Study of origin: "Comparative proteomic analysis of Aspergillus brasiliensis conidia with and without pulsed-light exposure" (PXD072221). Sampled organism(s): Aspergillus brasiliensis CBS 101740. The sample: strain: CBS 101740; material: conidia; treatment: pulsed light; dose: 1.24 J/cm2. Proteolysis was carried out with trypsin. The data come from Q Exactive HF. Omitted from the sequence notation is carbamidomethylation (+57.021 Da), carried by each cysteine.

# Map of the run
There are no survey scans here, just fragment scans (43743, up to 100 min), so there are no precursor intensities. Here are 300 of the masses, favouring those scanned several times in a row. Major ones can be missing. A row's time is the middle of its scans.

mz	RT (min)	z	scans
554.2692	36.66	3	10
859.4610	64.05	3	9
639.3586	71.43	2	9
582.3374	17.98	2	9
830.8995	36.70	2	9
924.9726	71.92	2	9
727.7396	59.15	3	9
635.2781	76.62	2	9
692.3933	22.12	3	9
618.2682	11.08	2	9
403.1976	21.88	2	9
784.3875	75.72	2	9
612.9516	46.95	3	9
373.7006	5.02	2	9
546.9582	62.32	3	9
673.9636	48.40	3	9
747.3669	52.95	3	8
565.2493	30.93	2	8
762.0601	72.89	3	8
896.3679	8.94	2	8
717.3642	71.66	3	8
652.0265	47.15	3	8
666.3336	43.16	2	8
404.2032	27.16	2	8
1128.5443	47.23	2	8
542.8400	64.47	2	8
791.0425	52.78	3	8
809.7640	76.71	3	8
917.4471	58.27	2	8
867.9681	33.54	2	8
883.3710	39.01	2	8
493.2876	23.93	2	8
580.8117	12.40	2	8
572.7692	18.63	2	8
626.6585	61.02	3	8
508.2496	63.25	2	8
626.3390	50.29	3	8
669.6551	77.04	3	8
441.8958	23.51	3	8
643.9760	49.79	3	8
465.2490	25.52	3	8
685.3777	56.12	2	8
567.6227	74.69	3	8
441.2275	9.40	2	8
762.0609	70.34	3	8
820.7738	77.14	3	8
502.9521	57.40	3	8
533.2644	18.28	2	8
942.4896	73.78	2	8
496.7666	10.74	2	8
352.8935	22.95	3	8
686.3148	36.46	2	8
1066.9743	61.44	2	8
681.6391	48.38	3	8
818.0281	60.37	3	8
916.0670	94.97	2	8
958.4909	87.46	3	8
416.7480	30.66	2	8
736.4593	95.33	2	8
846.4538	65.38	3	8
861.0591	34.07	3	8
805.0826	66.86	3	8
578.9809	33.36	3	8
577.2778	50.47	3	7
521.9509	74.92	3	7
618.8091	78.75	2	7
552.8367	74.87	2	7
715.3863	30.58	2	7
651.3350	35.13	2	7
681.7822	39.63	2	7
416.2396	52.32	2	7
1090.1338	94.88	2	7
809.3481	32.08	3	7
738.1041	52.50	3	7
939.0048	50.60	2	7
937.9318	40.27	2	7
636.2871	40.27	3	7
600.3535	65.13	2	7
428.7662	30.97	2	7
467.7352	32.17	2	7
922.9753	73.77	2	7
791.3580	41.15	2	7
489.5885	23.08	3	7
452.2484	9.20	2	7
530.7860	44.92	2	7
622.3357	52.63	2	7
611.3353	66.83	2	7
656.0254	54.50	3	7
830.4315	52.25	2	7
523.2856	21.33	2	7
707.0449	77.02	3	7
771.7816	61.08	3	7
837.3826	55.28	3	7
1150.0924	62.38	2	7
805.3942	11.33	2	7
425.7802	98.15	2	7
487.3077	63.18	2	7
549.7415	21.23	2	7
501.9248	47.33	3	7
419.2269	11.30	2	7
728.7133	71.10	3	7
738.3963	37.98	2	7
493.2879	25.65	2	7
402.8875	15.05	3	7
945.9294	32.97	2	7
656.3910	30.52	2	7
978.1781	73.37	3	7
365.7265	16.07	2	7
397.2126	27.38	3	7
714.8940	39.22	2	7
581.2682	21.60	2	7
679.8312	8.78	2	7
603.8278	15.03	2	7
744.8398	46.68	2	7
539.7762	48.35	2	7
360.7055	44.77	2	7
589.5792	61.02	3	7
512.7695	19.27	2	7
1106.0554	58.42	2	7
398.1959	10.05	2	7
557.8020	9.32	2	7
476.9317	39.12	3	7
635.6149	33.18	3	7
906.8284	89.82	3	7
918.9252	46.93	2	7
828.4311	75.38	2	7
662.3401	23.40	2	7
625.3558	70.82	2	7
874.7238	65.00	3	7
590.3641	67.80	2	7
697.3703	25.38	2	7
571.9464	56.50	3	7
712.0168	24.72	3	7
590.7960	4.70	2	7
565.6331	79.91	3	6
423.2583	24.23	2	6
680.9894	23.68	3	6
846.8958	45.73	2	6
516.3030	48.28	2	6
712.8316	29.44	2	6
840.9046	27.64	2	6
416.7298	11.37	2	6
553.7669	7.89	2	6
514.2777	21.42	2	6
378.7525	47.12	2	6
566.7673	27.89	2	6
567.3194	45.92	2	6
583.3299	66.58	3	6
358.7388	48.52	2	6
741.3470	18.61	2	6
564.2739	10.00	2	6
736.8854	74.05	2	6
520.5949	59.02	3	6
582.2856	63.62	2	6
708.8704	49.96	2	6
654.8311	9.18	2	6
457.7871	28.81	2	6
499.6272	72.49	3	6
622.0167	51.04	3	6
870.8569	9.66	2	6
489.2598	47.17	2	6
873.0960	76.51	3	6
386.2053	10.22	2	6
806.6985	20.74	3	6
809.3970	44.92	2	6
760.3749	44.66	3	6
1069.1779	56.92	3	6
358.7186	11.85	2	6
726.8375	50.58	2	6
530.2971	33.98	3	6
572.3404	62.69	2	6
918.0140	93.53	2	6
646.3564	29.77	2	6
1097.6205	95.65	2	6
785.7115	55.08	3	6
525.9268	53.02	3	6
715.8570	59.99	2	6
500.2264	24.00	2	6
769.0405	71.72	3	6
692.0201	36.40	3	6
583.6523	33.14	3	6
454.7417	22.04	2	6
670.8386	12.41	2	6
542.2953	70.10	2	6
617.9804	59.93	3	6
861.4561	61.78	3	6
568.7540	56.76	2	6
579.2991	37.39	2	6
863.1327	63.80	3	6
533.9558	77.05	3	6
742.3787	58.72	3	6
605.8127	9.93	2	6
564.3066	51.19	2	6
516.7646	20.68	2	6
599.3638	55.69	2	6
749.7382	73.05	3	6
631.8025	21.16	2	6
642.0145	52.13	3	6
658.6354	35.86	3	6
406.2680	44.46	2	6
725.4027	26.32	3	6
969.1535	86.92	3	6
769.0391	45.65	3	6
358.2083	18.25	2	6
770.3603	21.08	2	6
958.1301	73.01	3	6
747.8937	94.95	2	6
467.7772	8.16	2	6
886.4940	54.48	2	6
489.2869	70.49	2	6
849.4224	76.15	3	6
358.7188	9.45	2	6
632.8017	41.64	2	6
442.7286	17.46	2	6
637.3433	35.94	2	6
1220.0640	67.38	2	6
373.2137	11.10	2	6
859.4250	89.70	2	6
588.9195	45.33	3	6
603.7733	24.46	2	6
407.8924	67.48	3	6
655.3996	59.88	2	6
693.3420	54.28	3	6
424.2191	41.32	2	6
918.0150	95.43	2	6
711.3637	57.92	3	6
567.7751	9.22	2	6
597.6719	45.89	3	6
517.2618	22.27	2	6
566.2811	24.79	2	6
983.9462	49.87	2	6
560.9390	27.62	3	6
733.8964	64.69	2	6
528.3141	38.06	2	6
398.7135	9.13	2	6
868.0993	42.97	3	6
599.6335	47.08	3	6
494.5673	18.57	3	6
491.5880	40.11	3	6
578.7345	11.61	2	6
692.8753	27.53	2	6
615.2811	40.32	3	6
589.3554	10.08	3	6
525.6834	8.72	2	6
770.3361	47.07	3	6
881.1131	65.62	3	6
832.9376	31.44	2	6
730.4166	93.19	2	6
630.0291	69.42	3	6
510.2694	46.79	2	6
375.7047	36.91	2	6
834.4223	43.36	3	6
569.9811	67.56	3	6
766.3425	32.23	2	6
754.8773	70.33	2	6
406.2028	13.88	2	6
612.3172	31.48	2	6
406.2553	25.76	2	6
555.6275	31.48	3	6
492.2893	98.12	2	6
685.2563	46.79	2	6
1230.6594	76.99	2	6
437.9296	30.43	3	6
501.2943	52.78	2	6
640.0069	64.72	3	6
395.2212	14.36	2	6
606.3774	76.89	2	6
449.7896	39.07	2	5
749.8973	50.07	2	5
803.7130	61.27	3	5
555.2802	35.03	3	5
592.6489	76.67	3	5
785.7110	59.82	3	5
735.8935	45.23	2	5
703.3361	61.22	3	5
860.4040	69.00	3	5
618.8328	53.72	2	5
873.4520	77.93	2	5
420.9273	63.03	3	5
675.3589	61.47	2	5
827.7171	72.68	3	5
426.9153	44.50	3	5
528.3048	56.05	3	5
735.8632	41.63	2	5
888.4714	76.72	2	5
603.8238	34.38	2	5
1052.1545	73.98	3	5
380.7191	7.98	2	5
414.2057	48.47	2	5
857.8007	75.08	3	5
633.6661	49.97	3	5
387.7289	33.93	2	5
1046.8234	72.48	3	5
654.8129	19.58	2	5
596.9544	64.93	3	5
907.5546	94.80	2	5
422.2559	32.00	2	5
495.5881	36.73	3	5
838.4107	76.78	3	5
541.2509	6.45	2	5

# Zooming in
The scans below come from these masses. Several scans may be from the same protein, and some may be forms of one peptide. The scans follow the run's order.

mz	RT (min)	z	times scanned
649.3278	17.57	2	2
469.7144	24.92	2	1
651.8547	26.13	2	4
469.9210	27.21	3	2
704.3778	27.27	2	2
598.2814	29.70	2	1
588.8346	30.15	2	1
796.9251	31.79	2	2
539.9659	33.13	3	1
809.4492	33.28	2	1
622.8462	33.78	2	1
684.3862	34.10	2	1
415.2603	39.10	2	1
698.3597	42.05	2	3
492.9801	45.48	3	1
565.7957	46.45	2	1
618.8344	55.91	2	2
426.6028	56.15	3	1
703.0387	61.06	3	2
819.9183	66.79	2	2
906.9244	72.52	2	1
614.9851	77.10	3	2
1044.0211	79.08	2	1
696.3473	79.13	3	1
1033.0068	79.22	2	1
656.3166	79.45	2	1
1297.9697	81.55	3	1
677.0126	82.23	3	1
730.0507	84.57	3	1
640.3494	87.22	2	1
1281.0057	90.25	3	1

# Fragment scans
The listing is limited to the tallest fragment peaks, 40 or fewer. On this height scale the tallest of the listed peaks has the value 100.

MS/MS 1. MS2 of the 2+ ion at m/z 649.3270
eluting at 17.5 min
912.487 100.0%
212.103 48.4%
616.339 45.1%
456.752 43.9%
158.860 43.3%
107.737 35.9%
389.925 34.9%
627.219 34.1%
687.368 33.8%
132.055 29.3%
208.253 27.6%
First choice: NPSSPQAQELAR (prob. 90%)
Explained peaks: 212.103 b2 | 456.752 y8(2+) | 616.339 y5 | 687.368 y6 | 912.487 y8

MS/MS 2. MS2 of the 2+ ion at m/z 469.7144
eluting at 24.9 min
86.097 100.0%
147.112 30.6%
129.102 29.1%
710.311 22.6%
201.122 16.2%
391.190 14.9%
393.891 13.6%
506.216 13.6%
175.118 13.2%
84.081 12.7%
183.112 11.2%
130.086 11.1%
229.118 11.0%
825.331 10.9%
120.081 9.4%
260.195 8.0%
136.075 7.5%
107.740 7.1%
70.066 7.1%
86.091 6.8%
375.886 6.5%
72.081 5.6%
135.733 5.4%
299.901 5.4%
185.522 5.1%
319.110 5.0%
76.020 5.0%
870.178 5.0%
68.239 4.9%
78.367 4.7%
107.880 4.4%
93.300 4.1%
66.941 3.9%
First choice: LDGFDSER (prob. 99%)
Explained peaks: 86.097 Imm-L/I | 120.081 Imm-F | 175.118 y1 | 201.122 a2 | 229.118 b2 | 391.190 y3 | 506.216 y4 | 710.311 y6 | 825.331 y7

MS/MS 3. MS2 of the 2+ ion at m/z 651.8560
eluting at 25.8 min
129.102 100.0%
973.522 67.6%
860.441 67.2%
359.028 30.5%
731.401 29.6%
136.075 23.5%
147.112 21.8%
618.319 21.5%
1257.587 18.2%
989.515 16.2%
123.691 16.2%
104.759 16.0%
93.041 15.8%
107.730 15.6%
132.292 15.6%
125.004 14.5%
First choice: NSKIEISELNR (prob. 90%)
Explained peaks: 618.319 y5 | 731.401 y6 | 860.441 y7 | 973.522 y8

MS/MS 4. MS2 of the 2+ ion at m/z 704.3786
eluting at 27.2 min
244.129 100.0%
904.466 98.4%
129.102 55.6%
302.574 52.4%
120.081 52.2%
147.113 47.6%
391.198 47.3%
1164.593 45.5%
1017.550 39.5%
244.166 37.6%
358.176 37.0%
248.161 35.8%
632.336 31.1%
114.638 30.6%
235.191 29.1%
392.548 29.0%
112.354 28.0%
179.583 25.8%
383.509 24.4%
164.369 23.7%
First choice: SGVFLGSKDEIQK (prob. 90%)
Explained peaks: 120.081 Imm-F | 129.102 y1-H2O | 147.113 y1 | 244.129 b3 | 391.198 b4 | 632.336 y5 | 904.466 y8 | 1017.550 y9

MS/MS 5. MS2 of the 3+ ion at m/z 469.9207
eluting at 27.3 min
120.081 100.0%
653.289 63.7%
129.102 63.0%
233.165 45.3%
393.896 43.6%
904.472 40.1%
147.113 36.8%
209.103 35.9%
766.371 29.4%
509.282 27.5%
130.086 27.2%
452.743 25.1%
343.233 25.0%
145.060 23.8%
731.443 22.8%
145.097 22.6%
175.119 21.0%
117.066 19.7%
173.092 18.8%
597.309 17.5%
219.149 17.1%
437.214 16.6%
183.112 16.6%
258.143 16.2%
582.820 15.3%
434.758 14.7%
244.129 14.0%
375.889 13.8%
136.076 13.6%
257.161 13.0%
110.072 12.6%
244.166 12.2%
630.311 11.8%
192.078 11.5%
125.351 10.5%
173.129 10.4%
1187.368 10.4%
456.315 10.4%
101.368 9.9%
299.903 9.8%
The same neutral mass as scan 4, in a different charge state and at about the same time. Recurring here: that scan's b3, y1 and y8.
First choice: SGVFLGSKDEIQK (prob. 90%)
Explained peaks: 117.066 a2 | 120.081 Imm-F | 129.102 y1-H2O | 130.086 y1-NH3 | 145.060 b2 | 147.113 y1 | 244.129 b3 | 257.161 y2-H2O | 258.143 y2-NH3 | 452.743 y8(2+) | 509.282 y9(2+) | 582.820 y10(2+) | 904.472 y8

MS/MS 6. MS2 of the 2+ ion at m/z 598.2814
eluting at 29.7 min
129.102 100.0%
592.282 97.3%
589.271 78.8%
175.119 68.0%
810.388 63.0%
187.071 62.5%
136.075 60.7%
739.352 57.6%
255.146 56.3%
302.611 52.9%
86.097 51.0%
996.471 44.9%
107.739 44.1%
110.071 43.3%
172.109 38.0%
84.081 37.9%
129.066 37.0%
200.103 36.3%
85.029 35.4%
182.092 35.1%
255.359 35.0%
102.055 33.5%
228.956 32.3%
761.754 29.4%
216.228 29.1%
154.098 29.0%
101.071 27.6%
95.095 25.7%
First choice: QAGEAFGAAMSR (prob. 90%)
Explained peaks: 101.071 a1 | 102.055 Imm-E | 129.066 int AG | 172.109 a2 | 175.119 y1 | 182.092 b2-H2O | 187.071 int GE | 200.103 b2 | 589.271 precursor-H2O(2+) | 592.282 y6 | 739.352 y7 | 810.388 y8 | 996.471 y10

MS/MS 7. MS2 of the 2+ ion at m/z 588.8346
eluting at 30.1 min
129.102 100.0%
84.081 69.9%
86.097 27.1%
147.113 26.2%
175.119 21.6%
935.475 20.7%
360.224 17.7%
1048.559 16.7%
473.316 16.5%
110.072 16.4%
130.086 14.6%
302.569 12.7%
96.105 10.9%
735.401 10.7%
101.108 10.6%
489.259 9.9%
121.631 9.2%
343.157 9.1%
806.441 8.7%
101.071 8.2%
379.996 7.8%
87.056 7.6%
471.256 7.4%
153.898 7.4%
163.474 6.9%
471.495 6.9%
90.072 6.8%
First choice: KLEAFVENVK (prob. 99%)
Explained peaks: 84.081 Imm-K-NH3 | 86.097 Imm-L/I | 87.056 Imm-N | 101.108 a1 | 129.102 y1-H2O | 130.086 y1-NH3 | 147.113 y1 | 343.157 int VEN | 360.224 y3 | 471.256 y4-H2O | 489.259 y4 | 735.401 y6 | 806.441 y7 | 935.475 y8 | 1048.559 y9

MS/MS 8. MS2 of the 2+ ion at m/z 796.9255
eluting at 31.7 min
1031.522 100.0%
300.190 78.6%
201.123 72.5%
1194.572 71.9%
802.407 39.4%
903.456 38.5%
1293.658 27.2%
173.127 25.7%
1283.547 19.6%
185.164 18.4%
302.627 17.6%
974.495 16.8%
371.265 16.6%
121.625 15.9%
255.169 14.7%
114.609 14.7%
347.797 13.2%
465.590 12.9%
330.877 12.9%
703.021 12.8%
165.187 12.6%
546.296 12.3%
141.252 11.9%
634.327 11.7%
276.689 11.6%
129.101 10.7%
First choice: TVVVYGATGAQGGSVAR (prob. 99%)
Explained peaks: 173.127 a2 | 201.123 b2 | 300.190 b3 | 546.296 y6 | 802.407 y9 | 903.456 y10 | 974.495 y11 | 1031.522 y12 | 1194.572 y13 | 1293.658 y14

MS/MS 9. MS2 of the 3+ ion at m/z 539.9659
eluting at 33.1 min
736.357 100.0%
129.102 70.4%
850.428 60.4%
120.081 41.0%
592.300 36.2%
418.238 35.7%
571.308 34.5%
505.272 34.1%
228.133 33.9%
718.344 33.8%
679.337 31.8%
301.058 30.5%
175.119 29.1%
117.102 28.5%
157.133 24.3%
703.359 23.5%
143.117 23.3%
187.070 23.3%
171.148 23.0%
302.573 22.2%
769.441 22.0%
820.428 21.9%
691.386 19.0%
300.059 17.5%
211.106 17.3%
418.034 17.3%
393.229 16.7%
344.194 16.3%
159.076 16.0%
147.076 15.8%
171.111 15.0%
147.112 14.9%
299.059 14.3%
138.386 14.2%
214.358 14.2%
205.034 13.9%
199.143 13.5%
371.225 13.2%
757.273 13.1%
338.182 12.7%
First choice: VVKEIEALGSSSGSVR (prob. 99%)
Explained peaks: 171.148 a2 | 175.119 y1 | 199.143 b2 | 344.194 y3-NH3 | 371.225 int KEI | 418.238 y4 | 505.272 y5 | 592.300 y6 | 679.337 y7 | 718.344 y8-H2O | 736.357 y8 | 769.441 b7

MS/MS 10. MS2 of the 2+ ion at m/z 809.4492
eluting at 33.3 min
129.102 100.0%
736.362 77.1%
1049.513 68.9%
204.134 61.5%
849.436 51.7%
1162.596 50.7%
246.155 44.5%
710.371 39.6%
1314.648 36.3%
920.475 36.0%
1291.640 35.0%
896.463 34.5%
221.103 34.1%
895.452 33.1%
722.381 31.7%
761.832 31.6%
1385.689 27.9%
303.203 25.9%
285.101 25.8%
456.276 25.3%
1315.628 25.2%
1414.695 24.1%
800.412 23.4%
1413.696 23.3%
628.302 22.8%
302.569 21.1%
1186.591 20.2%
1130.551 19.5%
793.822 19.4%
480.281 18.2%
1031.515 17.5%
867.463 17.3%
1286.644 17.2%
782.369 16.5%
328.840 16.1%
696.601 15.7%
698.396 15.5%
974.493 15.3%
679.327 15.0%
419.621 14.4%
First choice: VVKEIEALGSSSGSVR (prob. 90%)
Explained peaks: 456.276 b4 | 679.327 y7 | 698.396 b6 | 710.371 y14(2+) | 722.381 b15(2+) | 736.362 y8 | 849.436 y9 | 920.475 y10 | 1031.515 y11-H2O | 1049.513 y11 | 1162.596 y12 | 1291.640 y13
Another precursor seems to contribute: VREENPGISFGQVGK (2+), giving 204.134 y2 | 628.302 b5 | 782.369 b7 | 895.452 b8 | 1413.696 b13

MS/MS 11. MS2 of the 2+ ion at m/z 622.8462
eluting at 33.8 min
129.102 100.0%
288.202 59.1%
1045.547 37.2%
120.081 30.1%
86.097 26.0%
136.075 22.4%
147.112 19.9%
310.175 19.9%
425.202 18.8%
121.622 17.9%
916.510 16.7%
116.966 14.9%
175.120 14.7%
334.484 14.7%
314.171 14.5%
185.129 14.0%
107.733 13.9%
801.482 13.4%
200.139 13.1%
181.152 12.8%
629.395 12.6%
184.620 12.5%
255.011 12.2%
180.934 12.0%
First choice: AKEDTAIIDLR (prob. 99%)
Explained peaks: 86.097 Imm-L/I | 175.120 y1 | 200.139 b2 | 288.202 y2 | 629.395 y5 | 801.482 y7 | 916.510 y8 | 1045.547 y9

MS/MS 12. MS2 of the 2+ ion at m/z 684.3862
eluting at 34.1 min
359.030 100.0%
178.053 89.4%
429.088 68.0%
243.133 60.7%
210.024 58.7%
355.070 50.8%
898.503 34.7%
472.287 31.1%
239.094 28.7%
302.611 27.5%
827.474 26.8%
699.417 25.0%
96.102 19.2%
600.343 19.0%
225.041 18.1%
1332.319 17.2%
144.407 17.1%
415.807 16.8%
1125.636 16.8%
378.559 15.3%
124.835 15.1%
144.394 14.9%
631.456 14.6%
First choice: LEVQAQVQPVTR (prob. 99%)
Explained peaks: 243.133 b2 | 472.287 y4 | 600.343 y5 | 699.417 y6 | 827.474 y7 | 898.503 y8 | 1125.636 y10

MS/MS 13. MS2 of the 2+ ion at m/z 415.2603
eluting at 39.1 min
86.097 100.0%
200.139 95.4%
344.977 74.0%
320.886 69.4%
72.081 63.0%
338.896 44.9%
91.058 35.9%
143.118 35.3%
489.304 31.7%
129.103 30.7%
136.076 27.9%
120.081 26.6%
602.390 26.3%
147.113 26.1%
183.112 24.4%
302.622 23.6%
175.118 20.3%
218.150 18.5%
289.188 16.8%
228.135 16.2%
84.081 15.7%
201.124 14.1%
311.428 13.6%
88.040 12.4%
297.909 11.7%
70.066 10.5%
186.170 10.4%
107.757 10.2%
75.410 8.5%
First choice: NLISLAAK (prob. 99%)
Explained peaks: 84.081 Imm-K-NH3 | 86.097 Imm-L/I | 129.103 y1-H2O | 147.113 y1 | 200.139 a2 | 201.124 y2-NH3 | 218.150 y2 | 228.135 b2 | 289.188 y3 | 489.304 y5 | 602.390 y6

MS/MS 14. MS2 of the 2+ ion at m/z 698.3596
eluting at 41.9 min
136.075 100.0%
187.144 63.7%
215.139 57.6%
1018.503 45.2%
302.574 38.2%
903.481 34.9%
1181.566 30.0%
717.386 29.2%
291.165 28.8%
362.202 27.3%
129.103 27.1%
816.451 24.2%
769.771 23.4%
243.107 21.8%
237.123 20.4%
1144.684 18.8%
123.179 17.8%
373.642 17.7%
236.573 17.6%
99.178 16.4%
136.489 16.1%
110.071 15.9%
First choice: LTYDSVNQLAGSK (prob. 99%)
Explained peaks: 129.103 y1-H2O | 136.075 Imm-Y | 187.144 a2 | 215.139 b2 | 243.107 int NQ | 291.165 y3 | 362.202 y4 | 717.386 y7 | 816.451 y8 | 903.481 y9 | 1018.503 y10 | 1181.566 y11

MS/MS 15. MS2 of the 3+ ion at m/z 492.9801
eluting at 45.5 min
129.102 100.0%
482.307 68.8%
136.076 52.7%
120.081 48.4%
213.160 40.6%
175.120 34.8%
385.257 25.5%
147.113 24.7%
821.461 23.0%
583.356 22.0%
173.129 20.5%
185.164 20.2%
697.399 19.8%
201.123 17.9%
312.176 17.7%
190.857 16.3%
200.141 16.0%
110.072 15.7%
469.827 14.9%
First choice: AKLVIIAANTPPLR (prob. 90%)
Explained peaks: 175.120 y1 | 200.141 b2 | 385.257 y3 | 482.307 y4 | 583.356 y5 | 697.399 y6 | 821.461 y8-H2O

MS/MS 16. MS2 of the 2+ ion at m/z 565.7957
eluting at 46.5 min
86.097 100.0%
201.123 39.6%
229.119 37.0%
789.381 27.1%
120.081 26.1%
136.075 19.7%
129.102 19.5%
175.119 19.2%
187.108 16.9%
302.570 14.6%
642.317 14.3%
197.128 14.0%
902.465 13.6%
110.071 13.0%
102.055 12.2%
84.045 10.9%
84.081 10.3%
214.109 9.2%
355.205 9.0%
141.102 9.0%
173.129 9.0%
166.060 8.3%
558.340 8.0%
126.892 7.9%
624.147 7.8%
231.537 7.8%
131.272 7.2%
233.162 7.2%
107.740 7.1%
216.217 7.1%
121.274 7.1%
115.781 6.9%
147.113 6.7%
First choice: DLLFDATHAK (prob. 90%)
Explained peaks: 84.081 Imm-K-NH3 | 86.097 Imm-L/I | 110.071 Imm-H | 120.081 Imm-F | 129.102 y1-H2O | 147.113 y1 | 201.123 a2 | 229.119 b2 | 355.205 y3 | 642.317 y6 | 789.381 y7 | 902.465 y8

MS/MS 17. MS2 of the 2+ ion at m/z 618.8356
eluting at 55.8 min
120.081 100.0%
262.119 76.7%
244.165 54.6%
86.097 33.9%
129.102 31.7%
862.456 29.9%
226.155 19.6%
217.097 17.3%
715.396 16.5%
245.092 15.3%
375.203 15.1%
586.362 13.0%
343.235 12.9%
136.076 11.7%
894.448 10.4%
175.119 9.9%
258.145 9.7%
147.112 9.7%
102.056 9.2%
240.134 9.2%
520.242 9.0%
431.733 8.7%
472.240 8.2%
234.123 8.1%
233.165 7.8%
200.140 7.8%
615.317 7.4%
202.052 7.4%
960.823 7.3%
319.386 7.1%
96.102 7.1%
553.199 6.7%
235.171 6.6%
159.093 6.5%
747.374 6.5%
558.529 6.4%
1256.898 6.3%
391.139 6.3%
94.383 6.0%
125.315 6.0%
First choice: FNLFEKDVPK (prob. 99%)
Explained peaks: 86.097 Imm-L/I | 102.056 Imm-E | 120.081 Imm-F | 129.102 y1-H2O | 147.112 y1 | 226.155 y2-H2O | 234.123 a2 | 240.134 int EK-H2O | 244.165 y2 | 245.092 b2-NH3 | 258.145 int EK | 262.119 b2 | 343.235 y3 | 375.203 b3 | 431.733 y7(2+) | 472.240 int EKDV | 520.242 int FEKD | 586.362 y5 | 715.396 y6 | 862.456 y7 | 894.448 b7

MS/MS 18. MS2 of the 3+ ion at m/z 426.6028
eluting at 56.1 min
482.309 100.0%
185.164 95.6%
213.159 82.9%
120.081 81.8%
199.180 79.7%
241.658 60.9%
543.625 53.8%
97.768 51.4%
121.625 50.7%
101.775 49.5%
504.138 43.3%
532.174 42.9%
First choice: LVIIAANTPPLR (prob. 60%); other (prob. 40%)
Explained peaks: 185.164 a2 | 213.159 b2 | 241.658 y4(2+) | 482.309 y4

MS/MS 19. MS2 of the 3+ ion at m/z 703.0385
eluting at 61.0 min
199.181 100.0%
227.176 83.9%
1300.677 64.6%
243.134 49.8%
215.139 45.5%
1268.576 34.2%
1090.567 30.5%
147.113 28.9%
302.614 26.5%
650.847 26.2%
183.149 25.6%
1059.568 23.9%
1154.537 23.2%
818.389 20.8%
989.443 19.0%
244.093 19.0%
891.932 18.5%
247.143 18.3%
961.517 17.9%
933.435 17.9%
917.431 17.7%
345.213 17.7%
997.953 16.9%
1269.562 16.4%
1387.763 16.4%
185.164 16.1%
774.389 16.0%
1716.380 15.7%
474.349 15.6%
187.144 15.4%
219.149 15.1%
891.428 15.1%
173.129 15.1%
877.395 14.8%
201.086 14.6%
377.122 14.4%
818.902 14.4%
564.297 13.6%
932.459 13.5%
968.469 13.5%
First choice: IIVFSCSPIEEDEKTLVK (prob. 90%)
Explained peaks: 147.113 y1 | 199.181 a2 | 227.176 b2 | 650.847 y11(2+) | 774.389 y13(2+) | 891.428 y15(2+) | 891.932 y15(2+) isotope | 932.459 y16-NH3(2+) | 961.517 y8 | 1090.567 y9 | 1300.677 y11

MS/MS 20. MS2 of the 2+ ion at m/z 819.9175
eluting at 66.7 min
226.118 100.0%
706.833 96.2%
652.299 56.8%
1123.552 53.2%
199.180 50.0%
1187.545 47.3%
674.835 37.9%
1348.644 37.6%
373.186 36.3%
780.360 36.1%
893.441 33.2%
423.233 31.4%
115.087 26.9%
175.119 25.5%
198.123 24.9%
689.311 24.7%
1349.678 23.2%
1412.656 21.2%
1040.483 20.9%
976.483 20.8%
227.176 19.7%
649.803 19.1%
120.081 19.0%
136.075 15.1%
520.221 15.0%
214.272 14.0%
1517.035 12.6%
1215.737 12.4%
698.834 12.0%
First choice: IIPQFM(+15.99)LQGGDFTR (prob. 99%)
Explained peaks: 120.081 Imm-F | 175.119 y1 | 198.123 int PQ-CO | 199.180 a2 | 226.118 int PQ | 227.176 b2 | 373.186 int PQF | 423.233 y3 | 520.221 int PQFM(+15.99) | 652.299 y6 | 674.835 y12-CH4SO(2+) | 706.833 y12(2+) | 780.360 y7 | 893.441 y8 | 976.483 y9-CH4SO | 1040.483 y9 | 1123.552 y10-CH4SO | 1187.545 y10 | 1412.656 y12

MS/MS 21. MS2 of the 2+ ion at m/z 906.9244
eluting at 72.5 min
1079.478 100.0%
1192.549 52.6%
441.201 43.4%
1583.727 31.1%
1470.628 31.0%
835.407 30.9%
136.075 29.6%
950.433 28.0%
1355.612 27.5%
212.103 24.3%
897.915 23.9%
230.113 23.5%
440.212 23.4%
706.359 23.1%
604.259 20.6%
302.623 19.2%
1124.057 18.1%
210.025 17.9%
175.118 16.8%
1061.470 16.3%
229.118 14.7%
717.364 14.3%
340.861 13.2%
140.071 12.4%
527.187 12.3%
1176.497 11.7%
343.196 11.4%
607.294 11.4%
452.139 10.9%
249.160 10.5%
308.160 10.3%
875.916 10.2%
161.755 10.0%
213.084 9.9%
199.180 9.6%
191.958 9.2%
First choice: QTLDYIEDEVNNGFR (prob. 99%)
Explained peaks: 136.075 Imm-Y | 175.118 y1 | 212.103 b2-H2O | 213.084 b2-NH3 | 229.118 int LD | 230.113 b2 | 343.196 b3 | 440.212 b4-H2O | 441.201 b4-NH3 | 604.259 b5-NH3 | 607.294 y5 | 706.359 y6 | 835.407 y7 | 897.915 precursor-H2O(2+) | 950.433 y8 | 1061.470 y9-H2O | 1079.478 y9 | 1192.549 y10 | 1355.612 y11 | 1470.628 y12 | 1583.727 y13

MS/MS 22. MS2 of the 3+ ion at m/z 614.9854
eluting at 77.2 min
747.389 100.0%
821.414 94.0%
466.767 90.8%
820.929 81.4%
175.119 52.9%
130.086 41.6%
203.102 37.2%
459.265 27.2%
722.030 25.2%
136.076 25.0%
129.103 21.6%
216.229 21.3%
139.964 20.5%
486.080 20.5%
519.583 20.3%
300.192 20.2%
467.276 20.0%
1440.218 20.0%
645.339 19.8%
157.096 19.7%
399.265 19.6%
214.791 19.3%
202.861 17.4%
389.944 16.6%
First choice: TTFGFELDLRPYVER (prob. 90%)
Explained peaks: 136.076 Imm-Y | 175.119 y1 | 203.102 b2 | 466.767 y7(2+) | 645.339 y10(2+) | 747.389 y12(2+) | 820.929 y13(2+)

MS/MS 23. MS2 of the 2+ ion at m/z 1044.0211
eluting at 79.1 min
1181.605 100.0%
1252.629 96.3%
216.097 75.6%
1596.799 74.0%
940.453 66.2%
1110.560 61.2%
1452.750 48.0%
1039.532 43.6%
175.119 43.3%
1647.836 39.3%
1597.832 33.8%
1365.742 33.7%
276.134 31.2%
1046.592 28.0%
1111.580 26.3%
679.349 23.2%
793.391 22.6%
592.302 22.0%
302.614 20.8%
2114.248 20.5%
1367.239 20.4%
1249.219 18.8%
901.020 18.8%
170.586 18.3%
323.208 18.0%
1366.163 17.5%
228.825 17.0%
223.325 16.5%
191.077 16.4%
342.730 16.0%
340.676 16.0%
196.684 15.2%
First choice: SQFQGSSLAAAVFNSGGGFVR (prob. 99%)
Explained peaks: 175.119 y1 | 216.097 b2 | 276.134 int QF | 679.349 y7 | 793.391 y8 | 940.453 y9 | 1039.532 y10 | 1110.560 y11 | 1181.605 y12 | 1252.629 y13 | 1365.742 y14 | 1452.750 y15 | 1596.799 y17

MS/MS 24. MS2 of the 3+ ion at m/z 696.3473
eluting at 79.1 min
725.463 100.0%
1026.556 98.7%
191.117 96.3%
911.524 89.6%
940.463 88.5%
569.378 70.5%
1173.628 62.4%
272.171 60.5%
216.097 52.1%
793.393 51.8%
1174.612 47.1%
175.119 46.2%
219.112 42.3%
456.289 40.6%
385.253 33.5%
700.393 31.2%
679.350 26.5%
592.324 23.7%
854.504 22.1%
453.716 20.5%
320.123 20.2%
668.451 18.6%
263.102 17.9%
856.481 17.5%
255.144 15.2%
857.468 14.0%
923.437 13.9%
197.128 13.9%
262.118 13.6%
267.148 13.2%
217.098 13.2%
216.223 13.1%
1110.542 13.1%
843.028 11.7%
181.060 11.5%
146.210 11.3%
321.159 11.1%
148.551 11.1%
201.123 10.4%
The same neutral mass as scan 23, at another charge and at about the same time. The peaks in common include that scan's b2, y1, y7, y8 and y9.
First choice: SQFQGSSLAAAVFNSGGGFVR (prob. 90%)
Explained peaks: 175.119 y1 | 216.097 b2 | 262.118 int GGF | 592.324 y6 | 679.350 y7 | 793.393 y8 | 923.437 y9-NH3 | 940.463 y9

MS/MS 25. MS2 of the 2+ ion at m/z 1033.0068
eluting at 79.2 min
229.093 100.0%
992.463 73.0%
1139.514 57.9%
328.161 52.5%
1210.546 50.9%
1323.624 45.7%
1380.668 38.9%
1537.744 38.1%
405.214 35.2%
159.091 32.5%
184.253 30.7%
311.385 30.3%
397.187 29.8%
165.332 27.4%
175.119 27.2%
First choice: NNVSIDVIAFGDLESDQTK (prob. 90%)
Explained peaks: 229.093 b2 | 328.161 b3 | 397.187 b4-H2O | 992.463 y9 | 1139.514 y10 | 1210.546 y11 | 1323.624 y12 | 1537.744 y14

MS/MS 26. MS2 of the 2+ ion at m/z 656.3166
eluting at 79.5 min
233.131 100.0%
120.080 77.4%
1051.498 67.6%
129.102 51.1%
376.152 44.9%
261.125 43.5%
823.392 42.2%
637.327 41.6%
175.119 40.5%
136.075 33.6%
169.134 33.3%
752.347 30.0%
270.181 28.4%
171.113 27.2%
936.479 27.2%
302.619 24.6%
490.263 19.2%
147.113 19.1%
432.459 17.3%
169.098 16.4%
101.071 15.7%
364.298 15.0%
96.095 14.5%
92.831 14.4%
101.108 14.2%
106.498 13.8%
First choice: M(+15.99)LDLADFISDR (prob. 99%)
Explained peaks: 120.080 Imm-F | 175.119 y1 | 233.131 a2 | 261.125 b2 | 376.152 b3 | 490.263 y4 | 637.327 y5 | 752.347 y6 | 823.392 y7 | 936.479 y8 | 1051.498 y9

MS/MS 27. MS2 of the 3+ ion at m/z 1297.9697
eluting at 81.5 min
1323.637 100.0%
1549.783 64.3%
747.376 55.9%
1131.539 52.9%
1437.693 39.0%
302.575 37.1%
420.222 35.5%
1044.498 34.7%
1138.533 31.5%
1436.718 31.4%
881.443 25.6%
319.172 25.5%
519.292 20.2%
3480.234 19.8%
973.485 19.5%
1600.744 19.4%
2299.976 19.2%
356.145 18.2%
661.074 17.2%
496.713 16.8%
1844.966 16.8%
First choice: RYEIANPEASPEEIEQGVDNVLLGQEQSFQVTGSR via the M+2 peak (prob. 90%)
Explained peaks: 319.172 y3 | 356.145 int PEE | 420.222 y4 | 519.292 y5 | 747.376 b6 | 881.443 y8 | 973.485 b8 | 1044.498 b9 | 1131.539 b10 | 1138.533 y10 | 1323.637 y12 | 1436.718 y13 | 1549.783 y14

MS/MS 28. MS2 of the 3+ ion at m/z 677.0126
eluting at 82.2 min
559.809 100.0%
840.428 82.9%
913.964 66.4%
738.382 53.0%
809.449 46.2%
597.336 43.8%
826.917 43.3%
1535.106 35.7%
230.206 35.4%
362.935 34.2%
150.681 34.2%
Against scan 22, the neutral mass is about 186.08 Da heavier. Shifted by that mass, divided by the ion's charge: that scan's y7(2+) to 559.809 (y8(2+) here), y10(2+) to 738.382 (y11(2+) here), y12(2+) to 840.428 (y13(2+) here), y13(2+) to 913.964 (y14(2+) here).
First choice: TTFGFELDLRPYVERW (prob. 90%)
Explained peaks: 559.809 y8(2+) | 738.382 y11(2+) | 840.428 y13(2+) | 913.964 y14(2+)

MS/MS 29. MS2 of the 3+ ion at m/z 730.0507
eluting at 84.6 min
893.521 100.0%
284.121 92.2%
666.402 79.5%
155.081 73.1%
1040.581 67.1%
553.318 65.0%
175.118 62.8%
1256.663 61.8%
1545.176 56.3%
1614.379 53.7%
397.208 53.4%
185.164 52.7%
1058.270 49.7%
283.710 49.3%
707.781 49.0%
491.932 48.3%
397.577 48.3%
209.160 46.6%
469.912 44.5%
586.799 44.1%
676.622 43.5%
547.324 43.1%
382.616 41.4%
First choice: GPEVLSTFTTDFGGILAGLHR (prob. 90%)
Explained peaks: 155.081 b2 | 175.118 y1 | 284.121 b3 | 553.318 y5 | 666.402 y6 | 893.521 y9 | 1040.581 y10 | 1256.663 y12

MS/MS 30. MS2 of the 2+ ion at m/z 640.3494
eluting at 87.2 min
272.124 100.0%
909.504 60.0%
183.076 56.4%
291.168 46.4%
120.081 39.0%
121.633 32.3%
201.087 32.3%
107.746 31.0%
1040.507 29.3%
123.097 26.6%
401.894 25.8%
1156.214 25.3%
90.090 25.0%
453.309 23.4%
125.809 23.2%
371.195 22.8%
First choice: (+42.01)-SAAVASLFSLSGK (prob. 90%)
Explained peaks: 120.081 Imm-F | 183.076 b2-H2O | 201.087 b2 | 272.124 b3 | 291.168 y3 | 371.195 b4 | 909.504 y9

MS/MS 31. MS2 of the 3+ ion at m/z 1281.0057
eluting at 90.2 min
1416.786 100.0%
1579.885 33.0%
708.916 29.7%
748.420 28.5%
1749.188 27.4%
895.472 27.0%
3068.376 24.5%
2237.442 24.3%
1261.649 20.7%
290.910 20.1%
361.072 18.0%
First choice: GAFNFAQSVLPLFPAESQGGLEYPPTLIFTGATASLK via the M+1 peak (prob. 55%); other (prob. 45%)
Explained peaks: 708.916 y14(2+) | 748.420 y8 | 895.472 y9 | 1416.786 y14 | 1579.885 y15

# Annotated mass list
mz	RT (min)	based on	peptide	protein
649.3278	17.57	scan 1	NPSSPQAQELAR	NmrA-like domain-containing protein (A0A1L9U7E2)
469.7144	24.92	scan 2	LDGFDSER	serine--tRNA ligase (A0A1L9UAU1)
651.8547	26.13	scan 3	NSKIEISELNR	KRT1 of Homo sapiens (or a close relative), a contaminant
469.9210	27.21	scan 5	SGVFLGSKDEIQK	Fructose-1,6-bisphosphatase (A0A1L9UH61)
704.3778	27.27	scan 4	SGVFLGSKDEIQK	Fructose-1,6-bisphosphatase (A0A1L9UH61)
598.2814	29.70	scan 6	QAGEAFGAAMSR	Mitochondrial thiamine pyrophosphate carrier 1 (A0A1L9UVA5)
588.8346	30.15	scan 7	KLEAFVENVK	VWFA domain-containing protein (A0A1L9UBC7)
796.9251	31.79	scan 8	TVVVYGATGAQGGSVAR	NmrA-like domain-containing protein (A0A1L9U7E2)
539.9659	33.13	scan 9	VVKEIEALGSSSGSVR	Peptidyl-prolyl cis-trans isomerase (A0A1L9UMX5)
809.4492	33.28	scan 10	VVKEIEALGSSSGSVR	Peptidyl-prolyl cis-trans isomerase (A0A1L9UMX5)
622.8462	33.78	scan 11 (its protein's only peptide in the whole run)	AKEDTAIIDLR	PX domain-containing protein (A0A1L9UY80) (rests on one peptide)
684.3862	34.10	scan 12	LEVQAQVQPVTR	RNA helicase (A0A1L9UIZ0)
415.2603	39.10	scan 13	NLISLAAK	NmrA-like domain-containing protein (A0A1L9U7E2)
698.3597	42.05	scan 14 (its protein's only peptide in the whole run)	LTYDSVNQLAGSK	Uncharacterized protein (A0A1L9U1A1) (rests on one peptide)
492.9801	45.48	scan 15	AKLVIIAANTPPLR	Ribosomal protein eL8/eL30/eS12/Gadd45 domain-containing protein (A0A1L9U6N6)
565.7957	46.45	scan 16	DLLFDATHAK	Oxysterol-binding protein (A0A1L9UM76)
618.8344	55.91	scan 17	FNLFEKDVPK	Peptidyl-prolyl cis-trans isomerase (A0A1L9UMX5)
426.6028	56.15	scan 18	LVIIAANTPPLR (uncertain)	Ribosomal protein eL8/eL30/eS12/Gadd45 domain-containing protein (A0A1L9U6N6), if the peptide is right
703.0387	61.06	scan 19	IIVFSCSPIEEDEKTLVK	VWFA domain-containing protein (A0A1L9UBC7)
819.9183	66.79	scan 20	IIPQFM(+15.99)LQGGDFTR	Peptidyl-prolyl cis-trans isomerase (A0A1L9UMX5)
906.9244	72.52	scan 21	QTLDYIEDEVNNGFR	t-SNARE coiled-coil homology domain-containing protein (A0A1L9U4B8)
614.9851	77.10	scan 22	TTFGFELDLRPYVER	Oxidoreductase (A0A1L9UZY0)
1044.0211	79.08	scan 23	SQFQGSSLAAAVFNSGGGFVR	Oxidoreductase (A0A1L9UZY0)
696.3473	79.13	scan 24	SQFQGSSLAAAVFNSGGGFVR	Oxidoreductase (A0A1L9UZY0)
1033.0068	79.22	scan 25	NNVSIDVIAFGDLESDQTK	VWFA domain-containing protein (A0A1L9UBC7)
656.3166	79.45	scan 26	M(+15.99)LDLADFISDR	serine--tRNA ligase (A0A1L9UAU1)
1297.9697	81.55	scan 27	RYEIANPEASPEEIEQGVDNVLLGQEQSFQVTGSR via the M+2 peak	t-SNARE coiled-coil homology domain-containing protein (A0A1L9U4B8)
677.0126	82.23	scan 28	TTFGFELDLRPYVERW	Oxidoreductase (A0A1L9UZY0)
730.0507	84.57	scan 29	GPEVLSTFTTDFGGILAGLHR	VWFA domain-containing protein (A0A1L9UBC7)
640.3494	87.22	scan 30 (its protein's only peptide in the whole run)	(+42.01)-SAAVASLFSLSGK	2-deoxy-D-gluconate 3-dehydrogenase (A0A1L9URJ3) (rests on one peptide)
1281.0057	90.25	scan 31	GAFNFAQSVLPLFPAESQGGLEYPPTLIFTGATASLK via the M+1 peak (uncertain)	Oxidoreductase (A0A1L9UZY0), if the peptide is right

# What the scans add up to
- Scans 1, 8 and 13: 3 peptides of NmrA-like domain-containing protein (ASPBRDRAFT_135301, A0A1L9U7E2). These scans cover residues 7-23, 40-51 and 102-109 of its 331 residues.
- Scans 2 and 26: 2 peptides of serine--tRNA ligase (ASPBRDRAFT_184768, A0A1L9UAU1). These scans cover residues 1-11 and 153-160 of its 474 residues.
- Scans 7, 19, 25 and 29: 4 peptides of VWFA domain-containing protein (ASPBRDRAFT_132023, A0A1L9UBC7). These scans cover residues 58-78, 110-127 and 135-163 of its 276 residues.
- Scans 9, 10, 17 and 20: 3 peptides of Peptidyl-prolyl cis-trans isomerase (ASPBRDRAFT_42598, A0A1L9UMX5). These scans cover residues 28-37, 62-75 and 146-161 of its 174 residues.
- Scans 21 and 27: 2 peptides of t-SNARE coiled-coil homology domain-containing protein (ASPBRDRAFT_418688, A0A1L9U4B8). These scans cover residues 94-108 and 164-198 of its 306 residues.
- Scans 22, 23, 24 and 28: 3 peptides of Oxidoreductase (ASPBRDRAFT_202264, A0A1L9UZY0). These scans cover residues 76-96 and 230-245 of its 245 residues. Scan 31 may belong here too.